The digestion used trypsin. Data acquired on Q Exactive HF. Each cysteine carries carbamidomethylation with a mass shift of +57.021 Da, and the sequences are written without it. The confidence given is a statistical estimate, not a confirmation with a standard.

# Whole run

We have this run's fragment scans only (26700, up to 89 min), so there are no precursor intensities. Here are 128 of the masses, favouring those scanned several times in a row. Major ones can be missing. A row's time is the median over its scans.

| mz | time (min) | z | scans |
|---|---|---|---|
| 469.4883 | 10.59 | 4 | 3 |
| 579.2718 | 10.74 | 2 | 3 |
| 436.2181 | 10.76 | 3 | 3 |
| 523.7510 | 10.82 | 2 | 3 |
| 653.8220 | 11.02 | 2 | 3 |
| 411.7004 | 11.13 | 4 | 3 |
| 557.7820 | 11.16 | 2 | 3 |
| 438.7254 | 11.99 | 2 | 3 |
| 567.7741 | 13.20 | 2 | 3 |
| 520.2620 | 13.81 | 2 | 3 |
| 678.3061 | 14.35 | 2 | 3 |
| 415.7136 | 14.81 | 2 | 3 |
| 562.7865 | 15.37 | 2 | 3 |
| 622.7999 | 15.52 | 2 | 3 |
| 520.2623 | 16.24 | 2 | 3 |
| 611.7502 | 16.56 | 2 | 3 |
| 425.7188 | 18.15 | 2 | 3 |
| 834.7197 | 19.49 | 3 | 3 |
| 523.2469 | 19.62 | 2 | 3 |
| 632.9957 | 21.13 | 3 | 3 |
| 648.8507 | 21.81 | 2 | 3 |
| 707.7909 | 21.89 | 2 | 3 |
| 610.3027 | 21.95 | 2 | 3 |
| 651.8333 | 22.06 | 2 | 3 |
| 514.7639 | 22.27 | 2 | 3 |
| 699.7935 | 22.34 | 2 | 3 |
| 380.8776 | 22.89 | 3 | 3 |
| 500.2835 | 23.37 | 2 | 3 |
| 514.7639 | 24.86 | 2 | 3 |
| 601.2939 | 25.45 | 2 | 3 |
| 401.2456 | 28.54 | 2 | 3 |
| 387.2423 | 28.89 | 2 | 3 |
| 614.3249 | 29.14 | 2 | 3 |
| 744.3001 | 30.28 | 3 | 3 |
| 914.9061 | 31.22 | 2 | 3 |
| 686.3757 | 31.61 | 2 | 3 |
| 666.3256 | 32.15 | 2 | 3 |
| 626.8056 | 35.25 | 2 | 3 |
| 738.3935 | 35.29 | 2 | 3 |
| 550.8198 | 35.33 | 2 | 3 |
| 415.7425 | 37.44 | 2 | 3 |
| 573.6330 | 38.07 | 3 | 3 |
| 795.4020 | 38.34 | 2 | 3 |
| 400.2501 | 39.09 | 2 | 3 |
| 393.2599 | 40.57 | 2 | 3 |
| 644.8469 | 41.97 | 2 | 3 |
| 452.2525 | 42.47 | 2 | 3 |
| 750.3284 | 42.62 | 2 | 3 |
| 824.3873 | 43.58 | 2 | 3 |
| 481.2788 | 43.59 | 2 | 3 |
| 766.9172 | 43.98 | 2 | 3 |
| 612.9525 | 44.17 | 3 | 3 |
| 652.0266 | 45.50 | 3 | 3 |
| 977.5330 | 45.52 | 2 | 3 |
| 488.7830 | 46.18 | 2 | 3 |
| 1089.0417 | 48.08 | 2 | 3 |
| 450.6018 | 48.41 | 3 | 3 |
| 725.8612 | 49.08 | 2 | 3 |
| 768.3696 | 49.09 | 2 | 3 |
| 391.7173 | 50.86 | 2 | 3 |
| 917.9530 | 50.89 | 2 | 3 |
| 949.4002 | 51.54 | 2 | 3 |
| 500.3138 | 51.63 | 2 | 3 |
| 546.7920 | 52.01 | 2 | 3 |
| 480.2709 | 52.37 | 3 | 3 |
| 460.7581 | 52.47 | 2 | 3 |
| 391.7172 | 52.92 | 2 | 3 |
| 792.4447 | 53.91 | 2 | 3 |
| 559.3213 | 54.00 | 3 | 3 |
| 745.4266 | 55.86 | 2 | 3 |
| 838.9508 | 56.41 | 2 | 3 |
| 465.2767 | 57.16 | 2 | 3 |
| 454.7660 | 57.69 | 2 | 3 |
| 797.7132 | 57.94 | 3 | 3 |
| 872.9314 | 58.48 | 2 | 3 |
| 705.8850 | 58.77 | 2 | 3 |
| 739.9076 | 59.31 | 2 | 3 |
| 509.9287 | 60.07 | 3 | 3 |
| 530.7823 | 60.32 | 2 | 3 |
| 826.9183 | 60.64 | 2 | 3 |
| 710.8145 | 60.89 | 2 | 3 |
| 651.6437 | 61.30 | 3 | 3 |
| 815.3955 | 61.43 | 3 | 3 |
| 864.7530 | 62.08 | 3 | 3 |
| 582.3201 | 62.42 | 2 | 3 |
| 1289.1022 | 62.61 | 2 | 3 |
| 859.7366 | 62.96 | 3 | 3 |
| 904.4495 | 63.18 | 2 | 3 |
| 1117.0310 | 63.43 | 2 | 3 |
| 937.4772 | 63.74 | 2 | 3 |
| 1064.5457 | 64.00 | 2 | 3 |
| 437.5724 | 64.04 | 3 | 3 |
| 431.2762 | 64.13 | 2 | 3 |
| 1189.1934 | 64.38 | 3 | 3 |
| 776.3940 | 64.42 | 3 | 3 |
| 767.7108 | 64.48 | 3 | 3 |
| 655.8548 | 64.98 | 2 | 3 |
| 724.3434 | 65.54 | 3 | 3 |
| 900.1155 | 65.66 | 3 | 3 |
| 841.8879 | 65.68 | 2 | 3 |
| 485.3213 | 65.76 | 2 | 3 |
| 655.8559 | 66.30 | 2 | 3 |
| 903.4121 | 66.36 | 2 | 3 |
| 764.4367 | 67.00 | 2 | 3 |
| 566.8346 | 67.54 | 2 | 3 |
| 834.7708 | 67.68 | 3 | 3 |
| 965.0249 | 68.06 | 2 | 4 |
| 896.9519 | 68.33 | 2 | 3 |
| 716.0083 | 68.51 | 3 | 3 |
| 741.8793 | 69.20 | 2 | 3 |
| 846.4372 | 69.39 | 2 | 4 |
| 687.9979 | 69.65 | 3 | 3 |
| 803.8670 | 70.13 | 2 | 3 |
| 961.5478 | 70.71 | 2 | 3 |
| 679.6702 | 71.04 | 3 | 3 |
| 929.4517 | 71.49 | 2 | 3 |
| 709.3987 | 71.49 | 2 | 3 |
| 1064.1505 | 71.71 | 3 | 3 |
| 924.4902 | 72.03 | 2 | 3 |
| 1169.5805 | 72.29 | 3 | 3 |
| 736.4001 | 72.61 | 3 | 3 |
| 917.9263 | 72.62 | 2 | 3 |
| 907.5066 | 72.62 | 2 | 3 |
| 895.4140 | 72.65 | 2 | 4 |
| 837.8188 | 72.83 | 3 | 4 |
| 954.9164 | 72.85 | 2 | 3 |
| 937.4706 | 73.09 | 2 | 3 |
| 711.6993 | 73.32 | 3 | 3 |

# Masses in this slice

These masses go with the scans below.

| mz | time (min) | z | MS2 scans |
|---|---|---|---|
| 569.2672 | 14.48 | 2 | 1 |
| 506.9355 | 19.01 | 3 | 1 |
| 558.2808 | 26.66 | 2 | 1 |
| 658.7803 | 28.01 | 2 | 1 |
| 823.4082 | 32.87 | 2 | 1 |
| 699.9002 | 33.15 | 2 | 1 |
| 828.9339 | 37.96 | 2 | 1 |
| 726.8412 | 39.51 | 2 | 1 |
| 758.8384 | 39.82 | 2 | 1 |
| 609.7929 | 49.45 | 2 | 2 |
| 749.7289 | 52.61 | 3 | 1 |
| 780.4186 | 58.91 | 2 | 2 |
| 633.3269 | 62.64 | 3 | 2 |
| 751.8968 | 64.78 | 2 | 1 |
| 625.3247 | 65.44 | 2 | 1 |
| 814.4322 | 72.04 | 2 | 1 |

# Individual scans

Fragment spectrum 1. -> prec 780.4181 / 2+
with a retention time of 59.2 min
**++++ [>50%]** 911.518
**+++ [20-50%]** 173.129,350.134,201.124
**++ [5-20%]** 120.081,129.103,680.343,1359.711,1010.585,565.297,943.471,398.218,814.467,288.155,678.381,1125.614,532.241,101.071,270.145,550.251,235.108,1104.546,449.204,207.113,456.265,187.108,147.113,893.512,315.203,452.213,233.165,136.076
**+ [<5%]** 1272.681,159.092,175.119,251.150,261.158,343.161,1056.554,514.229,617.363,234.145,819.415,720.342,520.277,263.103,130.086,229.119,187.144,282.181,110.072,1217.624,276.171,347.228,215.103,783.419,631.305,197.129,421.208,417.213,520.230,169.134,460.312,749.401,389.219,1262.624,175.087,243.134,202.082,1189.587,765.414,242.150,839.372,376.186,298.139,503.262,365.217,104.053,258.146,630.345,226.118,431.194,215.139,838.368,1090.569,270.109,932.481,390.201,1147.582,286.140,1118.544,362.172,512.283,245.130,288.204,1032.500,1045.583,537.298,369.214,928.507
Assignments:
y1	147.113
y2	234.145
y3	347.228
y4	460.312
y7	814.467
y8	911.518
y8 2+	456.265
y9	1010.585
y10	1125.614
y11	1272.681
y12	1359.711
b2	201.124
b3	288.155
b5	550.251
y1-H2O	129.103
y1-NH3	130.086
y8-H2O	893.512
b3-H2O	270.145
b4-H2O	417.213
b5-H2O	532.241
b6-H2O	631.305
a2	173.129
int VP-CO	169.134
int VS	187.108
int VP	197.129
int SF-CO	207.113
int DV	215.103
int EI-CO	215.139
int PQ	226.118
int SF	235.108
int EI	243.134
int FD	263.103
int SFD	350.134
int FDV	362.172
int VSFD	449.204
int PPQE	452.213
int PPQEI	565.297
int PPQEIL	678.381
Imm-Q	101.071
Imm-F	120.081
Top candidate: TVSFDVPPQEILSK 0.99

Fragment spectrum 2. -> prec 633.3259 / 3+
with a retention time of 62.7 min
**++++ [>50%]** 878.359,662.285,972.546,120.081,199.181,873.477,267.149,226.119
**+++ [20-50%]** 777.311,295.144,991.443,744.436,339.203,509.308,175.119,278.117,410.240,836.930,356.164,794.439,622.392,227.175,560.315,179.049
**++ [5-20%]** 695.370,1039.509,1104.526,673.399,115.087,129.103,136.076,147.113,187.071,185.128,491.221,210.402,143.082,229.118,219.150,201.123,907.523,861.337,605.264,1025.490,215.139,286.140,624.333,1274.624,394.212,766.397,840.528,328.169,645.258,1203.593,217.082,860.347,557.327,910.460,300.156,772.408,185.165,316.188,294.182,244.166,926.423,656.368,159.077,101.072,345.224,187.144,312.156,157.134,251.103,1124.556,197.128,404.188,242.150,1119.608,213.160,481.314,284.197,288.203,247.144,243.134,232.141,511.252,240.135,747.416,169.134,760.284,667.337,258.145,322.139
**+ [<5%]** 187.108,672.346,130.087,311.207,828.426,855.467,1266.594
Assignments:
y1	175.119
y3	404.188
y4	491.221
y5	605.264
y6	662.285
y7	777.311
y8	878.359
y9	991.443
y10	1104.526
y11	1203.593
y12	1274.624
b2	187.071
b3	286.140
b5	511.252
b6	624.333
b7	695.370
b8	794.439
b9	907.523
y6-NH3	645.258
y7-NH3	760.284
y8-H2O	860.347
y8-NH3	861.337
a2	159.077
a3	258.145
int IAV	284.197
int DVP	312.156
int PQI	339.203
int PQIA	410.240
int PQIAV	509.308
int PQIAVI	622.392
Imm-Q	101.072
Top candidate: ADVPQIAVIITDGNSNDR 0.99

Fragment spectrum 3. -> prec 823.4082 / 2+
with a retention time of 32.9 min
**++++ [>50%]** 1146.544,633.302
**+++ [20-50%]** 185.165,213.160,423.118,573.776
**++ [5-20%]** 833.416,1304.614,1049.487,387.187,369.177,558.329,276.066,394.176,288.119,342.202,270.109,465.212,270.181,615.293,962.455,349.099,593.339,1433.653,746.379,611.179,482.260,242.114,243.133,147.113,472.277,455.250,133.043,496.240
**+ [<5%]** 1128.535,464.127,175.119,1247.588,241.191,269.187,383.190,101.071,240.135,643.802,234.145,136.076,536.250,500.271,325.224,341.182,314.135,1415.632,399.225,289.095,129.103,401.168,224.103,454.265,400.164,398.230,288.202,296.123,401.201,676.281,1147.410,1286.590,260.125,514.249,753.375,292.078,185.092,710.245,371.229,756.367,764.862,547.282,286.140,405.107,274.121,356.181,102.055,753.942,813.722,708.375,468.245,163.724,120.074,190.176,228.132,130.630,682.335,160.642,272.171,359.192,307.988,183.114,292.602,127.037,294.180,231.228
Assignments:
y1	147.113
y2	234.145
y3	394.176
y4	465.212
y5	536.250
y6	633.302
y7	746.379
y8	833.416
y9	962.455
y10	1049.487
y11	1146.544
y11 2+	573.776
y12	1247.588
y13	1304.614
y14	1433.653
b2	213.160
b3	342.202
b4	399.225
b5	500.271
y1-H2O	129.103
y6-H2O	615.293
y11-H2O	1128.535
y13-H2O	1286.590
y13-H2O 2+	643.802
y14-H2O	1415.632
y15-H2O 2+	764.862
b5-H2O	482.260
a2	185.165
a4	371.229
a5	472.277
int PS	185.092
int PAA	240.135
int IE	243.133
int EGT-H2O	270.109
int TPS	286.140
int EGT	288.119
int PSE-H2O	296.123
int PSE	314.135
int PAAC	400.164
int PSES	401.168
int IEGT	401.201
int PSESL	514.249
Imm-E	102.055
Imm-C(cam)	133.043
Top candidate: VIEGTPSESLPAACSK 0.99

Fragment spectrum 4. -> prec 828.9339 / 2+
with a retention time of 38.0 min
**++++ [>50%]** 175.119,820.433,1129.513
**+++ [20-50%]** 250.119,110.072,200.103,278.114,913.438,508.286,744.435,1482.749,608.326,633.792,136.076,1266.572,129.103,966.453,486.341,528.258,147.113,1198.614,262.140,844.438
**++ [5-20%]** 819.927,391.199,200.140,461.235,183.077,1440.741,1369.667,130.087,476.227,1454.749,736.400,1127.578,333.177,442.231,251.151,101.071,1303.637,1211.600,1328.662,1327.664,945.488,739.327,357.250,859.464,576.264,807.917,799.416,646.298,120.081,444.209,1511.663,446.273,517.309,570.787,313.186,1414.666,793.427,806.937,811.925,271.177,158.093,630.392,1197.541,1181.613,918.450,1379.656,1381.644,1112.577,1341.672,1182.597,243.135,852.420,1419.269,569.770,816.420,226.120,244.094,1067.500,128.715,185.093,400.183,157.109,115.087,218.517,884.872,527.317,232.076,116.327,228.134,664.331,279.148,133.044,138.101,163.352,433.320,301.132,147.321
Assignments:
y1	175.119
y4	446.273
y5	517.309
y6	630.392
y7	744.435
y8	859.464
y9 2+	508.286
y11 2+	608.326
b2	200.103
b3	313.186
b4	442.231
b8	913.438
b10 2+	570.787
b11	1211.600
b13	1369.667
b14	1482.749
y1-H2O	157.109
y1-NH3	158.093
y2-NH3	271.177
y10-NH3	1127.578
y11-NH3	1198.614
y12-NH3	1327.664
y12-NH3 2+	664.331
y13-NH3	1440.741
b2-NH3	183.077
b7-NH3 2+	391.199
a13	1341.672
precursor-H2O 2+	819.927
Imm-Q	101.071
y12-NH3 isotope	1328.662
Top candidate: AQLEAERDNLASALR 0.99

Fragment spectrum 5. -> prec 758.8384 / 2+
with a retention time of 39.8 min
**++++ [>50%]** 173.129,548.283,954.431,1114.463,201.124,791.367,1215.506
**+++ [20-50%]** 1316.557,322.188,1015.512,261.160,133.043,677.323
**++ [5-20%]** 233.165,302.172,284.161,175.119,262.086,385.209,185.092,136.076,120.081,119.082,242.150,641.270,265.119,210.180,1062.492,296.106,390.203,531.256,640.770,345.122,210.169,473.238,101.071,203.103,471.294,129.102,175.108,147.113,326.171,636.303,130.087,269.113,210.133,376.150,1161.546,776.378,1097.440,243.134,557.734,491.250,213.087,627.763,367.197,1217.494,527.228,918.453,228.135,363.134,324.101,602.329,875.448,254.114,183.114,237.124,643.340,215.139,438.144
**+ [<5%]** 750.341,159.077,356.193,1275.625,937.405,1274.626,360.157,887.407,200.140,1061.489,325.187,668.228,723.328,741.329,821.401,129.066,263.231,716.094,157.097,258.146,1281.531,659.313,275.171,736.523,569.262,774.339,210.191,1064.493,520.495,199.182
Assignments:
y1	175.119
y2	322.188
y4	548.283
y5	677.323
y6	791.367
y7	954.431
y8	1114.463
y8 2+	557.734
y9	1215.506
y10	1316.557
b2	201.124
b3	302.172
y4-NH3	531.256
y5-H2O	659.313
y6-NH3	774.339
y7-NH3	937.405
y8-NH3	1097.440
b2-H2O	183.114
b3-H2O	284.161
b4-H2O	385.209
a2	173.129
int TT-CO	175.108
int TT-H2O	185.092
int TT	203.103
int LT	215.139
int TC	262.086
int CY-CO	296.106
int CY	324.101
int TTC-H2O	345.122
int TTC	363.134
int CYN	438.144
Imm-F	120.081
Imm-C(cam)	133.043
Imm-Y	136.076
Top candidate: SLTTCYNEPEFR 0.99

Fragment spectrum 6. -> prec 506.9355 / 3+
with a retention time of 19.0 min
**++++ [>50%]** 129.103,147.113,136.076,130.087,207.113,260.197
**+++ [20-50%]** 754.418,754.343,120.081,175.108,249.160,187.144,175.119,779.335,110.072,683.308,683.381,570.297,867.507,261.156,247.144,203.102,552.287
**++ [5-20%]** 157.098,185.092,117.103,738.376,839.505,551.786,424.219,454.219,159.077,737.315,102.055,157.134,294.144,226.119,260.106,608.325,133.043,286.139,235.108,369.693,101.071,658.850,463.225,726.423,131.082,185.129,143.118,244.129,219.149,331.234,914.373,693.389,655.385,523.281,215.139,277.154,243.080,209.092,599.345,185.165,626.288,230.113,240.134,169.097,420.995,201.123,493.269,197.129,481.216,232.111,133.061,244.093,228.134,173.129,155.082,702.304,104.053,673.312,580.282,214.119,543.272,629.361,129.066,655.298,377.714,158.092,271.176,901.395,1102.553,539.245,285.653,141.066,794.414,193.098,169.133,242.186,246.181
Assignments:
y1	147.113
y2	261.156
y2 2+	131.082
y3	424.219
y4	523.281
y6	693.389
y10	1102.553
y10 2+	551.786
y11 2+	608.325
y12 2+	658.850
b2	203.102
y1-H2O	129.103
y1-NH3	130.087
y2-NH3	244.129
y10-NH3 2+	543.272
b2-H2O	185.092
b3-H2O	286.139
a2	175.108
Imm-H	110.072
Imm-Y	136.076
y10 2+ isotope	552.287
Top candidate: TTTLGTNHAVVYNK 0.99

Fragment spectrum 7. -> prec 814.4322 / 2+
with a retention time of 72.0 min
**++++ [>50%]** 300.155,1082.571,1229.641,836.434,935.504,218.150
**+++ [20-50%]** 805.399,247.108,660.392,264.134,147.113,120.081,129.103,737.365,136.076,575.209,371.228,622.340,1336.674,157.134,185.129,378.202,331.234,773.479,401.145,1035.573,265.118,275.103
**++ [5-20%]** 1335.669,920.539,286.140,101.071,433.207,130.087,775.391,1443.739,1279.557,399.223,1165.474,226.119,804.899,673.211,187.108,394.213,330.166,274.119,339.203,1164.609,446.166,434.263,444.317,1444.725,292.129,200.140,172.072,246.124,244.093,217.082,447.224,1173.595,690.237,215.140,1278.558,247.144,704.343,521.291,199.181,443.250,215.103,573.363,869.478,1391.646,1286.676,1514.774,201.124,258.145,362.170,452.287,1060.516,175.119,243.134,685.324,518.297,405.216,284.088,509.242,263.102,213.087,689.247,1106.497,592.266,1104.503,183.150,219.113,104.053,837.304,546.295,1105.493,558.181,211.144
Assignments:
y1	147.113
y4	434.263
y5	521.291
y6	622.340
y7	737.365
y8	836.434
y9	935.504
y10	1082.571
y11	1229.641
y13	1443.739
y14	1514.774
b2	185.129
b3	300.155
b4	399.223
b5	546.295
y1-H2O	129.103
y1-NH3	130.087
a2	157.134
a4	371.228
a5	518.297
int ADV	286.140
int DVF	362.170
int VFF	394.213
int ADVF	433.207
int DVFF	509.242
Imm-F	120.081
Top candidate: IADVFFVVDTSSSLK 0.99

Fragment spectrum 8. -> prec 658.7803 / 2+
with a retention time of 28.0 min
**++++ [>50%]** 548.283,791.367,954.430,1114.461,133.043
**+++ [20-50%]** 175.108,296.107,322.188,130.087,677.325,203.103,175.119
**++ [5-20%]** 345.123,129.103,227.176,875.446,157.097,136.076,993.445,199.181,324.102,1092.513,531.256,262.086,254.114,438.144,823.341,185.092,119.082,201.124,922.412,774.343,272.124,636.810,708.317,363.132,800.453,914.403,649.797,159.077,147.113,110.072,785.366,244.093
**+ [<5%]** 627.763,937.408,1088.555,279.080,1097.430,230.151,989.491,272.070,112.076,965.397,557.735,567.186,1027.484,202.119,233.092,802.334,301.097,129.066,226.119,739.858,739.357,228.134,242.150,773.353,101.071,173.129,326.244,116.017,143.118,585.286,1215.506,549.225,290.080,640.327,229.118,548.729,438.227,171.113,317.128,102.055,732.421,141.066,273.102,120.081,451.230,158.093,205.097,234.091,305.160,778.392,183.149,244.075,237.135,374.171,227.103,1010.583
Relative to scan 5, this peptide measures about 200.12 Da lighter. Shared peaks include scan 5's y2, y4, y5, y6, y7, y8, y8 2+ and y9.
Assignments:
y1	175.119
y2	322.188
y3	451.230
y4	548.283
y5	677.325
y6	791.367
y7	954.430
y8	1114.461
y8 2+	557.735
y9	1215.506
b2	203.103
b3	363.132
y1-NH3	158.093
y2-NH3	305.160
y4-NH3	531.256
y6-H2O	773.353
y6-NH3	774.343
y7-NH3	937.408
y8-NH3	1097.430
y8-H2O 2+	548.729
y8-NH3 2+	549.225
b2-H2O	185.092
b3-H2O	345.123
a2	175.108
int EP	227.103
int TC-CO	234.091
int TC-H2O	244.075
int NE	244.093
int TC	262.086
int CY-CO	296.107
int CY	324.102
int PEF	374.171
int CYN	438.144
int CYNE	567.186
Imm-E	102.055
Imm-F	120.081
Imm-C(cam)	133.043
Imm-Y	136.076
Top candidate: TTCYNEPEFR 0.99

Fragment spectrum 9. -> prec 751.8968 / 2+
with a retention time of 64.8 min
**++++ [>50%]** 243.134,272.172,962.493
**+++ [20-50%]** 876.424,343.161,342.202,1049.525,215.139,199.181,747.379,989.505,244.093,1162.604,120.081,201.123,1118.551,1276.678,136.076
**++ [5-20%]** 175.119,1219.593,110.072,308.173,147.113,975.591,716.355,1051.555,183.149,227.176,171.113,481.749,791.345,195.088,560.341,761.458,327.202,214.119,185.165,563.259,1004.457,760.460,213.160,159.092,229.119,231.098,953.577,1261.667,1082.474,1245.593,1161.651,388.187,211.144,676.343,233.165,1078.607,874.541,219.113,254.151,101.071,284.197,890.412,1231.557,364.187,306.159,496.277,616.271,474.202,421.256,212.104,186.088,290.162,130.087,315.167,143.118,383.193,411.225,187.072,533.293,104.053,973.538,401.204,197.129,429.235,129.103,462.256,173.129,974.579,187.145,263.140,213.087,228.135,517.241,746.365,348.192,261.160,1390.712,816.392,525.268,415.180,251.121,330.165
Assignments:
y1	175.119
y2	306.159
y4	563.259
y5	676.343
y6	747.379
y7	876.424
y8	989.505
y9	1118.551
y10	1219.593
b2	171.113
b3	284.197
b5-H2O	496.277
a2	143.118
Imm-Q	101.071
Imm-M	104.053
Top candidate: LGLTEIEAIQEMR 0.99

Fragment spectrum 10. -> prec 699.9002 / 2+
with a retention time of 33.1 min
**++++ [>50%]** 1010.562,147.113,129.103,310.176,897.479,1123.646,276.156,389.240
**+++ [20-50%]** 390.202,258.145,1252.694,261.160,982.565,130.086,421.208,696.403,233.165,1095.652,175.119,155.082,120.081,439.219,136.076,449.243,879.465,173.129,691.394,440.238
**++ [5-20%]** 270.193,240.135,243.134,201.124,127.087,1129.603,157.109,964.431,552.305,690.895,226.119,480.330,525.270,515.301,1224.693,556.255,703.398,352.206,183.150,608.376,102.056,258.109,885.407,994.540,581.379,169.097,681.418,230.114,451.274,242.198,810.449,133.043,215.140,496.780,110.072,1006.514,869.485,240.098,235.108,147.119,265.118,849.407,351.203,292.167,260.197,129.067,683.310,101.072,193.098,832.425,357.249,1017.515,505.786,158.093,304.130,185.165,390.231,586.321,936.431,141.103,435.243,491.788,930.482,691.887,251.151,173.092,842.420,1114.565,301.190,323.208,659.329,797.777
Assignments:
y1	147.113
y2	276.156
y3	389.240
y6	703.398
y6 2+	352.206
y10	1129.603
b2	270.193
b4	480.330
b5	581.379
b6	696.403
b7	810.449
b8	897.479
b8 2+	449.243
b9	1010.562
b9 2+	505.786
b10	1123.646
b11	1252.694
y1-H2O	129.103
y1-NH3	130.086
y2-H2O	258.145
y11-H2O	1224.693
b8-H2O	879.465
b8-H2O 2+	440.238
b9-H2O 2+	496.780
a2	242.198
a8	869.485
a9	982.565
a10	1095.652
precursor-H2O 2+	690.895
precursor-NH3 2+	691.394
int SI-CO	173.129
int SI	201.124
int LT	215.140
int IE	243.134
Imm-E	102.056
Top candidate: RIPLTDNSIIEK 0.99

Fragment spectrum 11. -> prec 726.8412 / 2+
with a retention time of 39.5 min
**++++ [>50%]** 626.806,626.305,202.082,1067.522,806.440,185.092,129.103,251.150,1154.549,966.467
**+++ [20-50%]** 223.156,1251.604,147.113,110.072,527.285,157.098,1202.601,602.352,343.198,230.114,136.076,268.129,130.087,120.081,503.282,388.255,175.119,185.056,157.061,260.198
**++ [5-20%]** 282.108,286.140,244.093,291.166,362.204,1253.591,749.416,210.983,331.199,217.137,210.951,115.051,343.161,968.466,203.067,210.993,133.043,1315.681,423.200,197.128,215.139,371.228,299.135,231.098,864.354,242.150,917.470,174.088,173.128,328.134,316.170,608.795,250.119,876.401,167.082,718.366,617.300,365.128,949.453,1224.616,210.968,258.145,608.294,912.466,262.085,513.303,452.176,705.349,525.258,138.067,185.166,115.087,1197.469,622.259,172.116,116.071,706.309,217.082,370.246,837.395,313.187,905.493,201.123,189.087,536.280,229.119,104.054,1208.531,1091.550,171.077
Assignments:
y1	147.113
y2	260.198
y3	388.255
y4	503.282
y5	602.352
y6	749.416
y7	806.440
y8	966.467
y9	1067.522
y10	1154.549
y11	1251.604
y11 2+	626.305
b2	202.082
b3	299.135
y1-H2O	129.103
y1-NH3	130.087
y3-H2O	370.246
y3-NH3	371.228
y8-NH3	949.453
y9-H2O 2+	525.258
y11-H2O 2+	617.300
b2-NH3	185.056
b3-NH3	282.108
a2	174.088
int PST-H2O	268.129
int PST	286.140
int VDQ	343.161
int CGF	365.128
Imm-F	120.081
Imm-C(cam)	133.043
y11 2+ isotope	626.806
Top candidate: SNPSTCGFVDQLK 0.99

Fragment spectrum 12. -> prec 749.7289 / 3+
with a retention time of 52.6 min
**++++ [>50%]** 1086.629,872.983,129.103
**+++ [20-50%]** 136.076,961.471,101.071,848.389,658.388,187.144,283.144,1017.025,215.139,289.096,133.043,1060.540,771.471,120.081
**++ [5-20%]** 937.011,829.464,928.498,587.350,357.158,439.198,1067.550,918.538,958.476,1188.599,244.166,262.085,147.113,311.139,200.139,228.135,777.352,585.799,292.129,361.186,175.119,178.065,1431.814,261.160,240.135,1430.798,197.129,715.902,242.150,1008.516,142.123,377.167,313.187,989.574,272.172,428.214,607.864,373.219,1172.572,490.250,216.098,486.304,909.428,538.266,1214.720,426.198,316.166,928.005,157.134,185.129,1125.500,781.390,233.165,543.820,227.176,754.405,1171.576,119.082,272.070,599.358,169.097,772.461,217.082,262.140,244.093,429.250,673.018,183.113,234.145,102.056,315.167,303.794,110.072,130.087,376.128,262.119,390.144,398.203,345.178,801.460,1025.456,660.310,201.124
Assignments:
y1	175.119
y2	272.172
y3	373.219
y4	486.304
y5	587.350
y6	658.388
y7	771.471
y8	918.538
y9	989.574
y10	1086.629
y10 2+	543.820
y11	1214.720
y11 2+	607.864
y13	1430.798
y13 2+	715.902
y16 2+	829.464
y17 2+	872.983
y18 2+	937.011
y19 2+	1017.025
y20 2+	1067.550
b2	215.139
y11-NH3 2+	599.358
y18-H2O 2+	928.005
y18-NH3 2+	928.498
y19-NH3 2+	1008.516
b2-H2O	197.129
b3-H2O	357.158
a2	187.144
int LA-CO	157.134
int PA	169.097
int IS-H2O	183.113
int LA	185.129
int IS	201.124
int QS	216.098
int SE	217.082
int GGI	228.135
int FL-CO	233.165
int FL	261.160
int TC	262.085
int CQ	289.096
int SGGI	315.167
int PAF	316.166
int SEK	345.178
int CQS	376.128
int TCQ	390.144
int PAFL	429.250
Imm-Q	101.071
Imm-E	102.056
Imm-F	120.081
Imm-C(cam)	133.043
Top candidate: ITCQSGGISEKPAFLATLTPR 0.99

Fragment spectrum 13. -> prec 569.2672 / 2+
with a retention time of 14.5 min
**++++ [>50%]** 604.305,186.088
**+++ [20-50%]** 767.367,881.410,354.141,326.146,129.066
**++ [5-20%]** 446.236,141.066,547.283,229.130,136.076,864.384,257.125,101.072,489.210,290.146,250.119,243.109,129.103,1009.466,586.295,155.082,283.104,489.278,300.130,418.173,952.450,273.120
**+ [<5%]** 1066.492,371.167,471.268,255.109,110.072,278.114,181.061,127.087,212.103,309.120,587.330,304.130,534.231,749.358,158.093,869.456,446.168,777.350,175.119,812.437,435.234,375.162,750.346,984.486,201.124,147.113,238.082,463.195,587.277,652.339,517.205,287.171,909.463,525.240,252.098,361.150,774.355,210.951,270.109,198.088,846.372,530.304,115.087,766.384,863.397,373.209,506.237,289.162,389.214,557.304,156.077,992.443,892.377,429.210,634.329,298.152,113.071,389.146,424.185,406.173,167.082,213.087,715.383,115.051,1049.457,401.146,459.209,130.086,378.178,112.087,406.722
Assignments:
y2	290.146
y3	389.214
y4	446.236
y5	547.283
y6	604.305
y7	767.367
y8	881.410
y9	952.450
y10	1009.466
y11	1066.492
b2	129.066
b3	186.088
b4	257.125
b5	371.167
b6	534.231
y2-NH3	273.120
y4-NH3	429.210
y6-H2O	586.295
y6-NH3	587.277
y7-H2O	749.358
y7-NH3	750.346
y8-H2O	863.397
y8-NH3	864.384
y10-NH3	992.443
y11-NH3	1049.457
y11-NH3 2+	525.240
b5-NH3	354.141
b6-NH3	517.205
a2	101.072
a3	158.093
a4	229.130
a6	506.237
int GG	115.051
int GAN	243.109
int NY-CO	250.119
int NY	278.114
int GGAN	300.130
int GANY	406.173
Imm-R-NH3	112.087
Imm-Y	136.076
Top candidate: AGGANYGTGVRD 0.99

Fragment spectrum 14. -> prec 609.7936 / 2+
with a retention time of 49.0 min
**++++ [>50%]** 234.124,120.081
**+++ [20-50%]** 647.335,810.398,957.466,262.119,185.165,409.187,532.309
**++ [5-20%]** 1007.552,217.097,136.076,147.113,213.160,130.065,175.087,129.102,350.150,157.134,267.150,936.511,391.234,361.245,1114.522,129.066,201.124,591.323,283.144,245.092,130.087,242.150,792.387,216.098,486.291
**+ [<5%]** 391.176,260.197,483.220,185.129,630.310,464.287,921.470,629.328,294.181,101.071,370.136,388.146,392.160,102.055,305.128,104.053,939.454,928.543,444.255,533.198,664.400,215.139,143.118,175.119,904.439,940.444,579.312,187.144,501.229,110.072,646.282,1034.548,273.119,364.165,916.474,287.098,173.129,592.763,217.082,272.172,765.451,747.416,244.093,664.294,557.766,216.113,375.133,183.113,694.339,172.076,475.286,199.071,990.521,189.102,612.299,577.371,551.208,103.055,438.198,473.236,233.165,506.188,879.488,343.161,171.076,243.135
Assignments:
y1	147.113
y2	260.197
y3	361.245
y4	475.286
y5	532.309
y6	647.335
y7	810.398
y8	957.466
b2	262.119
b3	409.187
y1-H2O	129.102
y1-NH3	130.087
y6-H2O	629.328
y6-NH3	630.310
y7-H2O	792.387
y8-H2O	939.454
y8-NH3	940.444
b2-NH3	245.092
b3-H2O	391.176
b3-NH3	392.160
a2	234.124
int TL-CO	187.144
int TL	215.139
int NT	216.098
int GNT	273.119
int DGN	287.098
int DGNT	388.146
Imm-F	120.081
Imm-Y	136.076
Top candidate: NFFYDGNTLK 0.99

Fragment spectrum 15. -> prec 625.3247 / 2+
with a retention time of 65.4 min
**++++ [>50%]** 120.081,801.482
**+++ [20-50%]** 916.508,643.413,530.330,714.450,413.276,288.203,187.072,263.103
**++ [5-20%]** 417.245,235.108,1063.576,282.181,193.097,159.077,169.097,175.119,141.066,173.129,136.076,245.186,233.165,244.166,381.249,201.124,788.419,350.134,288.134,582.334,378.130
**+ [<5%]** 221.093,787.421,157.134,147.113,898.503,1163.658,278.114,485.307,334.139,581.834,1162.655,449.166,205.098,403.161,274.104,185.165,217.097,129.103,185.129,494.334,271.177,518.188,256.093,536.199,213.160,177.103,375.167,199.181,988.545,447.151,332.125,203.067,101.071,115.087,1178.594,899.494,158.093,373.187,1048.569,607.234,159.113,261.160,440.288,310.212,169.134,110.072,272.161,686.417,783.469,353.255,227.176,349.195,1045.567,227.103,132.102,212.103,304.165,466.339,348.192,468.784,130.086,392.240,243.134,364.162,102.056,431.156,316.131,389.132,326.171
Assignments:
y1	175.119
y2	288.203
y3	417.245
y4	530.330
y5	643.413
y6	714.450
y7	801.482
y8	916.508
y9	1063.576
y10	1178.594
b2	187.072
b3	334.139
b4	449.166
b5	536.199
b6	607.234
y1-NH3	158.093
y2-NH3	271.177
y7-H2O	783.469
y7-H2O 2+	392.240
y8-H2O	898.503
y9-H2O	1045.567
b3-H2O	316.131
b4-H2O	431.156
b5-H2O	518.188
a2	159.077
int AL-CO	157.134
int AL	185.129
int LL-CO	199.181
int DS	203.067
int LL	227.176
int DF-CO	235.108
int LE	243.134
int DSA-H2O	256.093
int DF	263.103
int SAL	272.161
int DSA	274.104
int FDS-H2O	332.125
int FDS	350.134
int DFD	378.130
Imm-E	102.056
Imm-F	120.081
Top candidate: ADFDSALLELR 0.99

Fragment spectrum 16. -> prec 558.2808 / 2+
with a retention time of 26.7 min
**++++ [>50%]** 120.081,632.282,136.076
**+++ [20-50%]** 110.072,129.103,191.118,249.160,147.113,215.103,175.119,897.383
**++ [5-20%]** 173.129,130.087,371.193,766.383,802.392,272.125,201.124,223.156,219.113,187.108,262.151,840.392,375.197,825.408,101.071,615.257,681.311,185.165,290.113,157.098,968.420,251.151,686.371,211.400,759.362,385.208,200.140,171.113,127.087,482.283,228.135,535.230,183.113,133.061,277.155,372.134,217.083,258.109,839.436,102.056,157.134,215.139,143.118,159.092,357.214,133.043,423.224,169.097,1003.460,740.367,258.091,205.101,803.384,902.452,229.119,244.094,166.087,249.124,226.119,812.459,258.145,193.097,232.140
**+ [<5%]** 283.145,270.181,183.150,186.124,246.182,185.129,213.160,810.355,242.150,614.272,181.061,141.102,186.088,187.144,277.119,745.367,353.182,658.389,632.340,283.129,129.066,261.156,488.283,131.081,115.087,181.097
Assignments:
y1	147.113
y2	261.156
y3	375.197
y4	535.230
y5	632.282
y6	745.367
y7	802.392
b2	215.103
b4	371.193
y1-H2O	129.103
y1-NH3	130.087
y5-NH3	615.257
b4-H2O	353.182
a2	187.108
int VGI	270.181
int DVG	272.125
int PCN	372.134
int DVGI	385.208
Imm-C(cam)	133.043
Top candidate: VDVGIPCNNK 0.99

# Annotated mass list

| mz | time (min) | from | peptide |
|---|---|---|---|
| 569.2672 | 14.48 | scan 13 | AGGANYGTGVRD |
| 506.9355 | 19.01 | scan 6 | TTTLGTNHAVVYNK |
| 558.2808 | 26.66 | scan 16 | VDVGIPCNNK |
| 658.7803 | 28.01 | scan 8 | TTCYNEPEFR |
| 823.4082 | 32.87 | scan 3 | VIEGTPSESLPAACSK |
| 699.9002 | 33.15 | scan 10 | RIPLTDNSIIEK |
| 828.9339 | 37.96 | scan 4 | AQLEAERDNLASALR |
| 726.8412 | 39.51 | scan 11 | SNPSTCGFVDQLK |
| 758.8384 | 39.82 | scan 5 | SLTTCYNEPEFR |
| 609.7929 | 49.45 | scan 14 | NFFYDGNTLK |
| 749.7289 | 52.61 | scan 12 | ITCQSGGISEKPAFLATLTPR |
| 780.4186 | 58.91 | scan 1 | TVSFDVPPQEILSK |
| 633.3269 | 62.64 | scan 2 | ADVPQIAVIITDGNSNDR |
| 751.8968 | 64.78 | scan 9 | LGLTEIEAIQEMR |
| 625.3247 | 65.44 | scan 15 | ADFDSALLELR |
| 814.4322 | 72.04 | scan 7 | IADVFFVVDTSSSLK |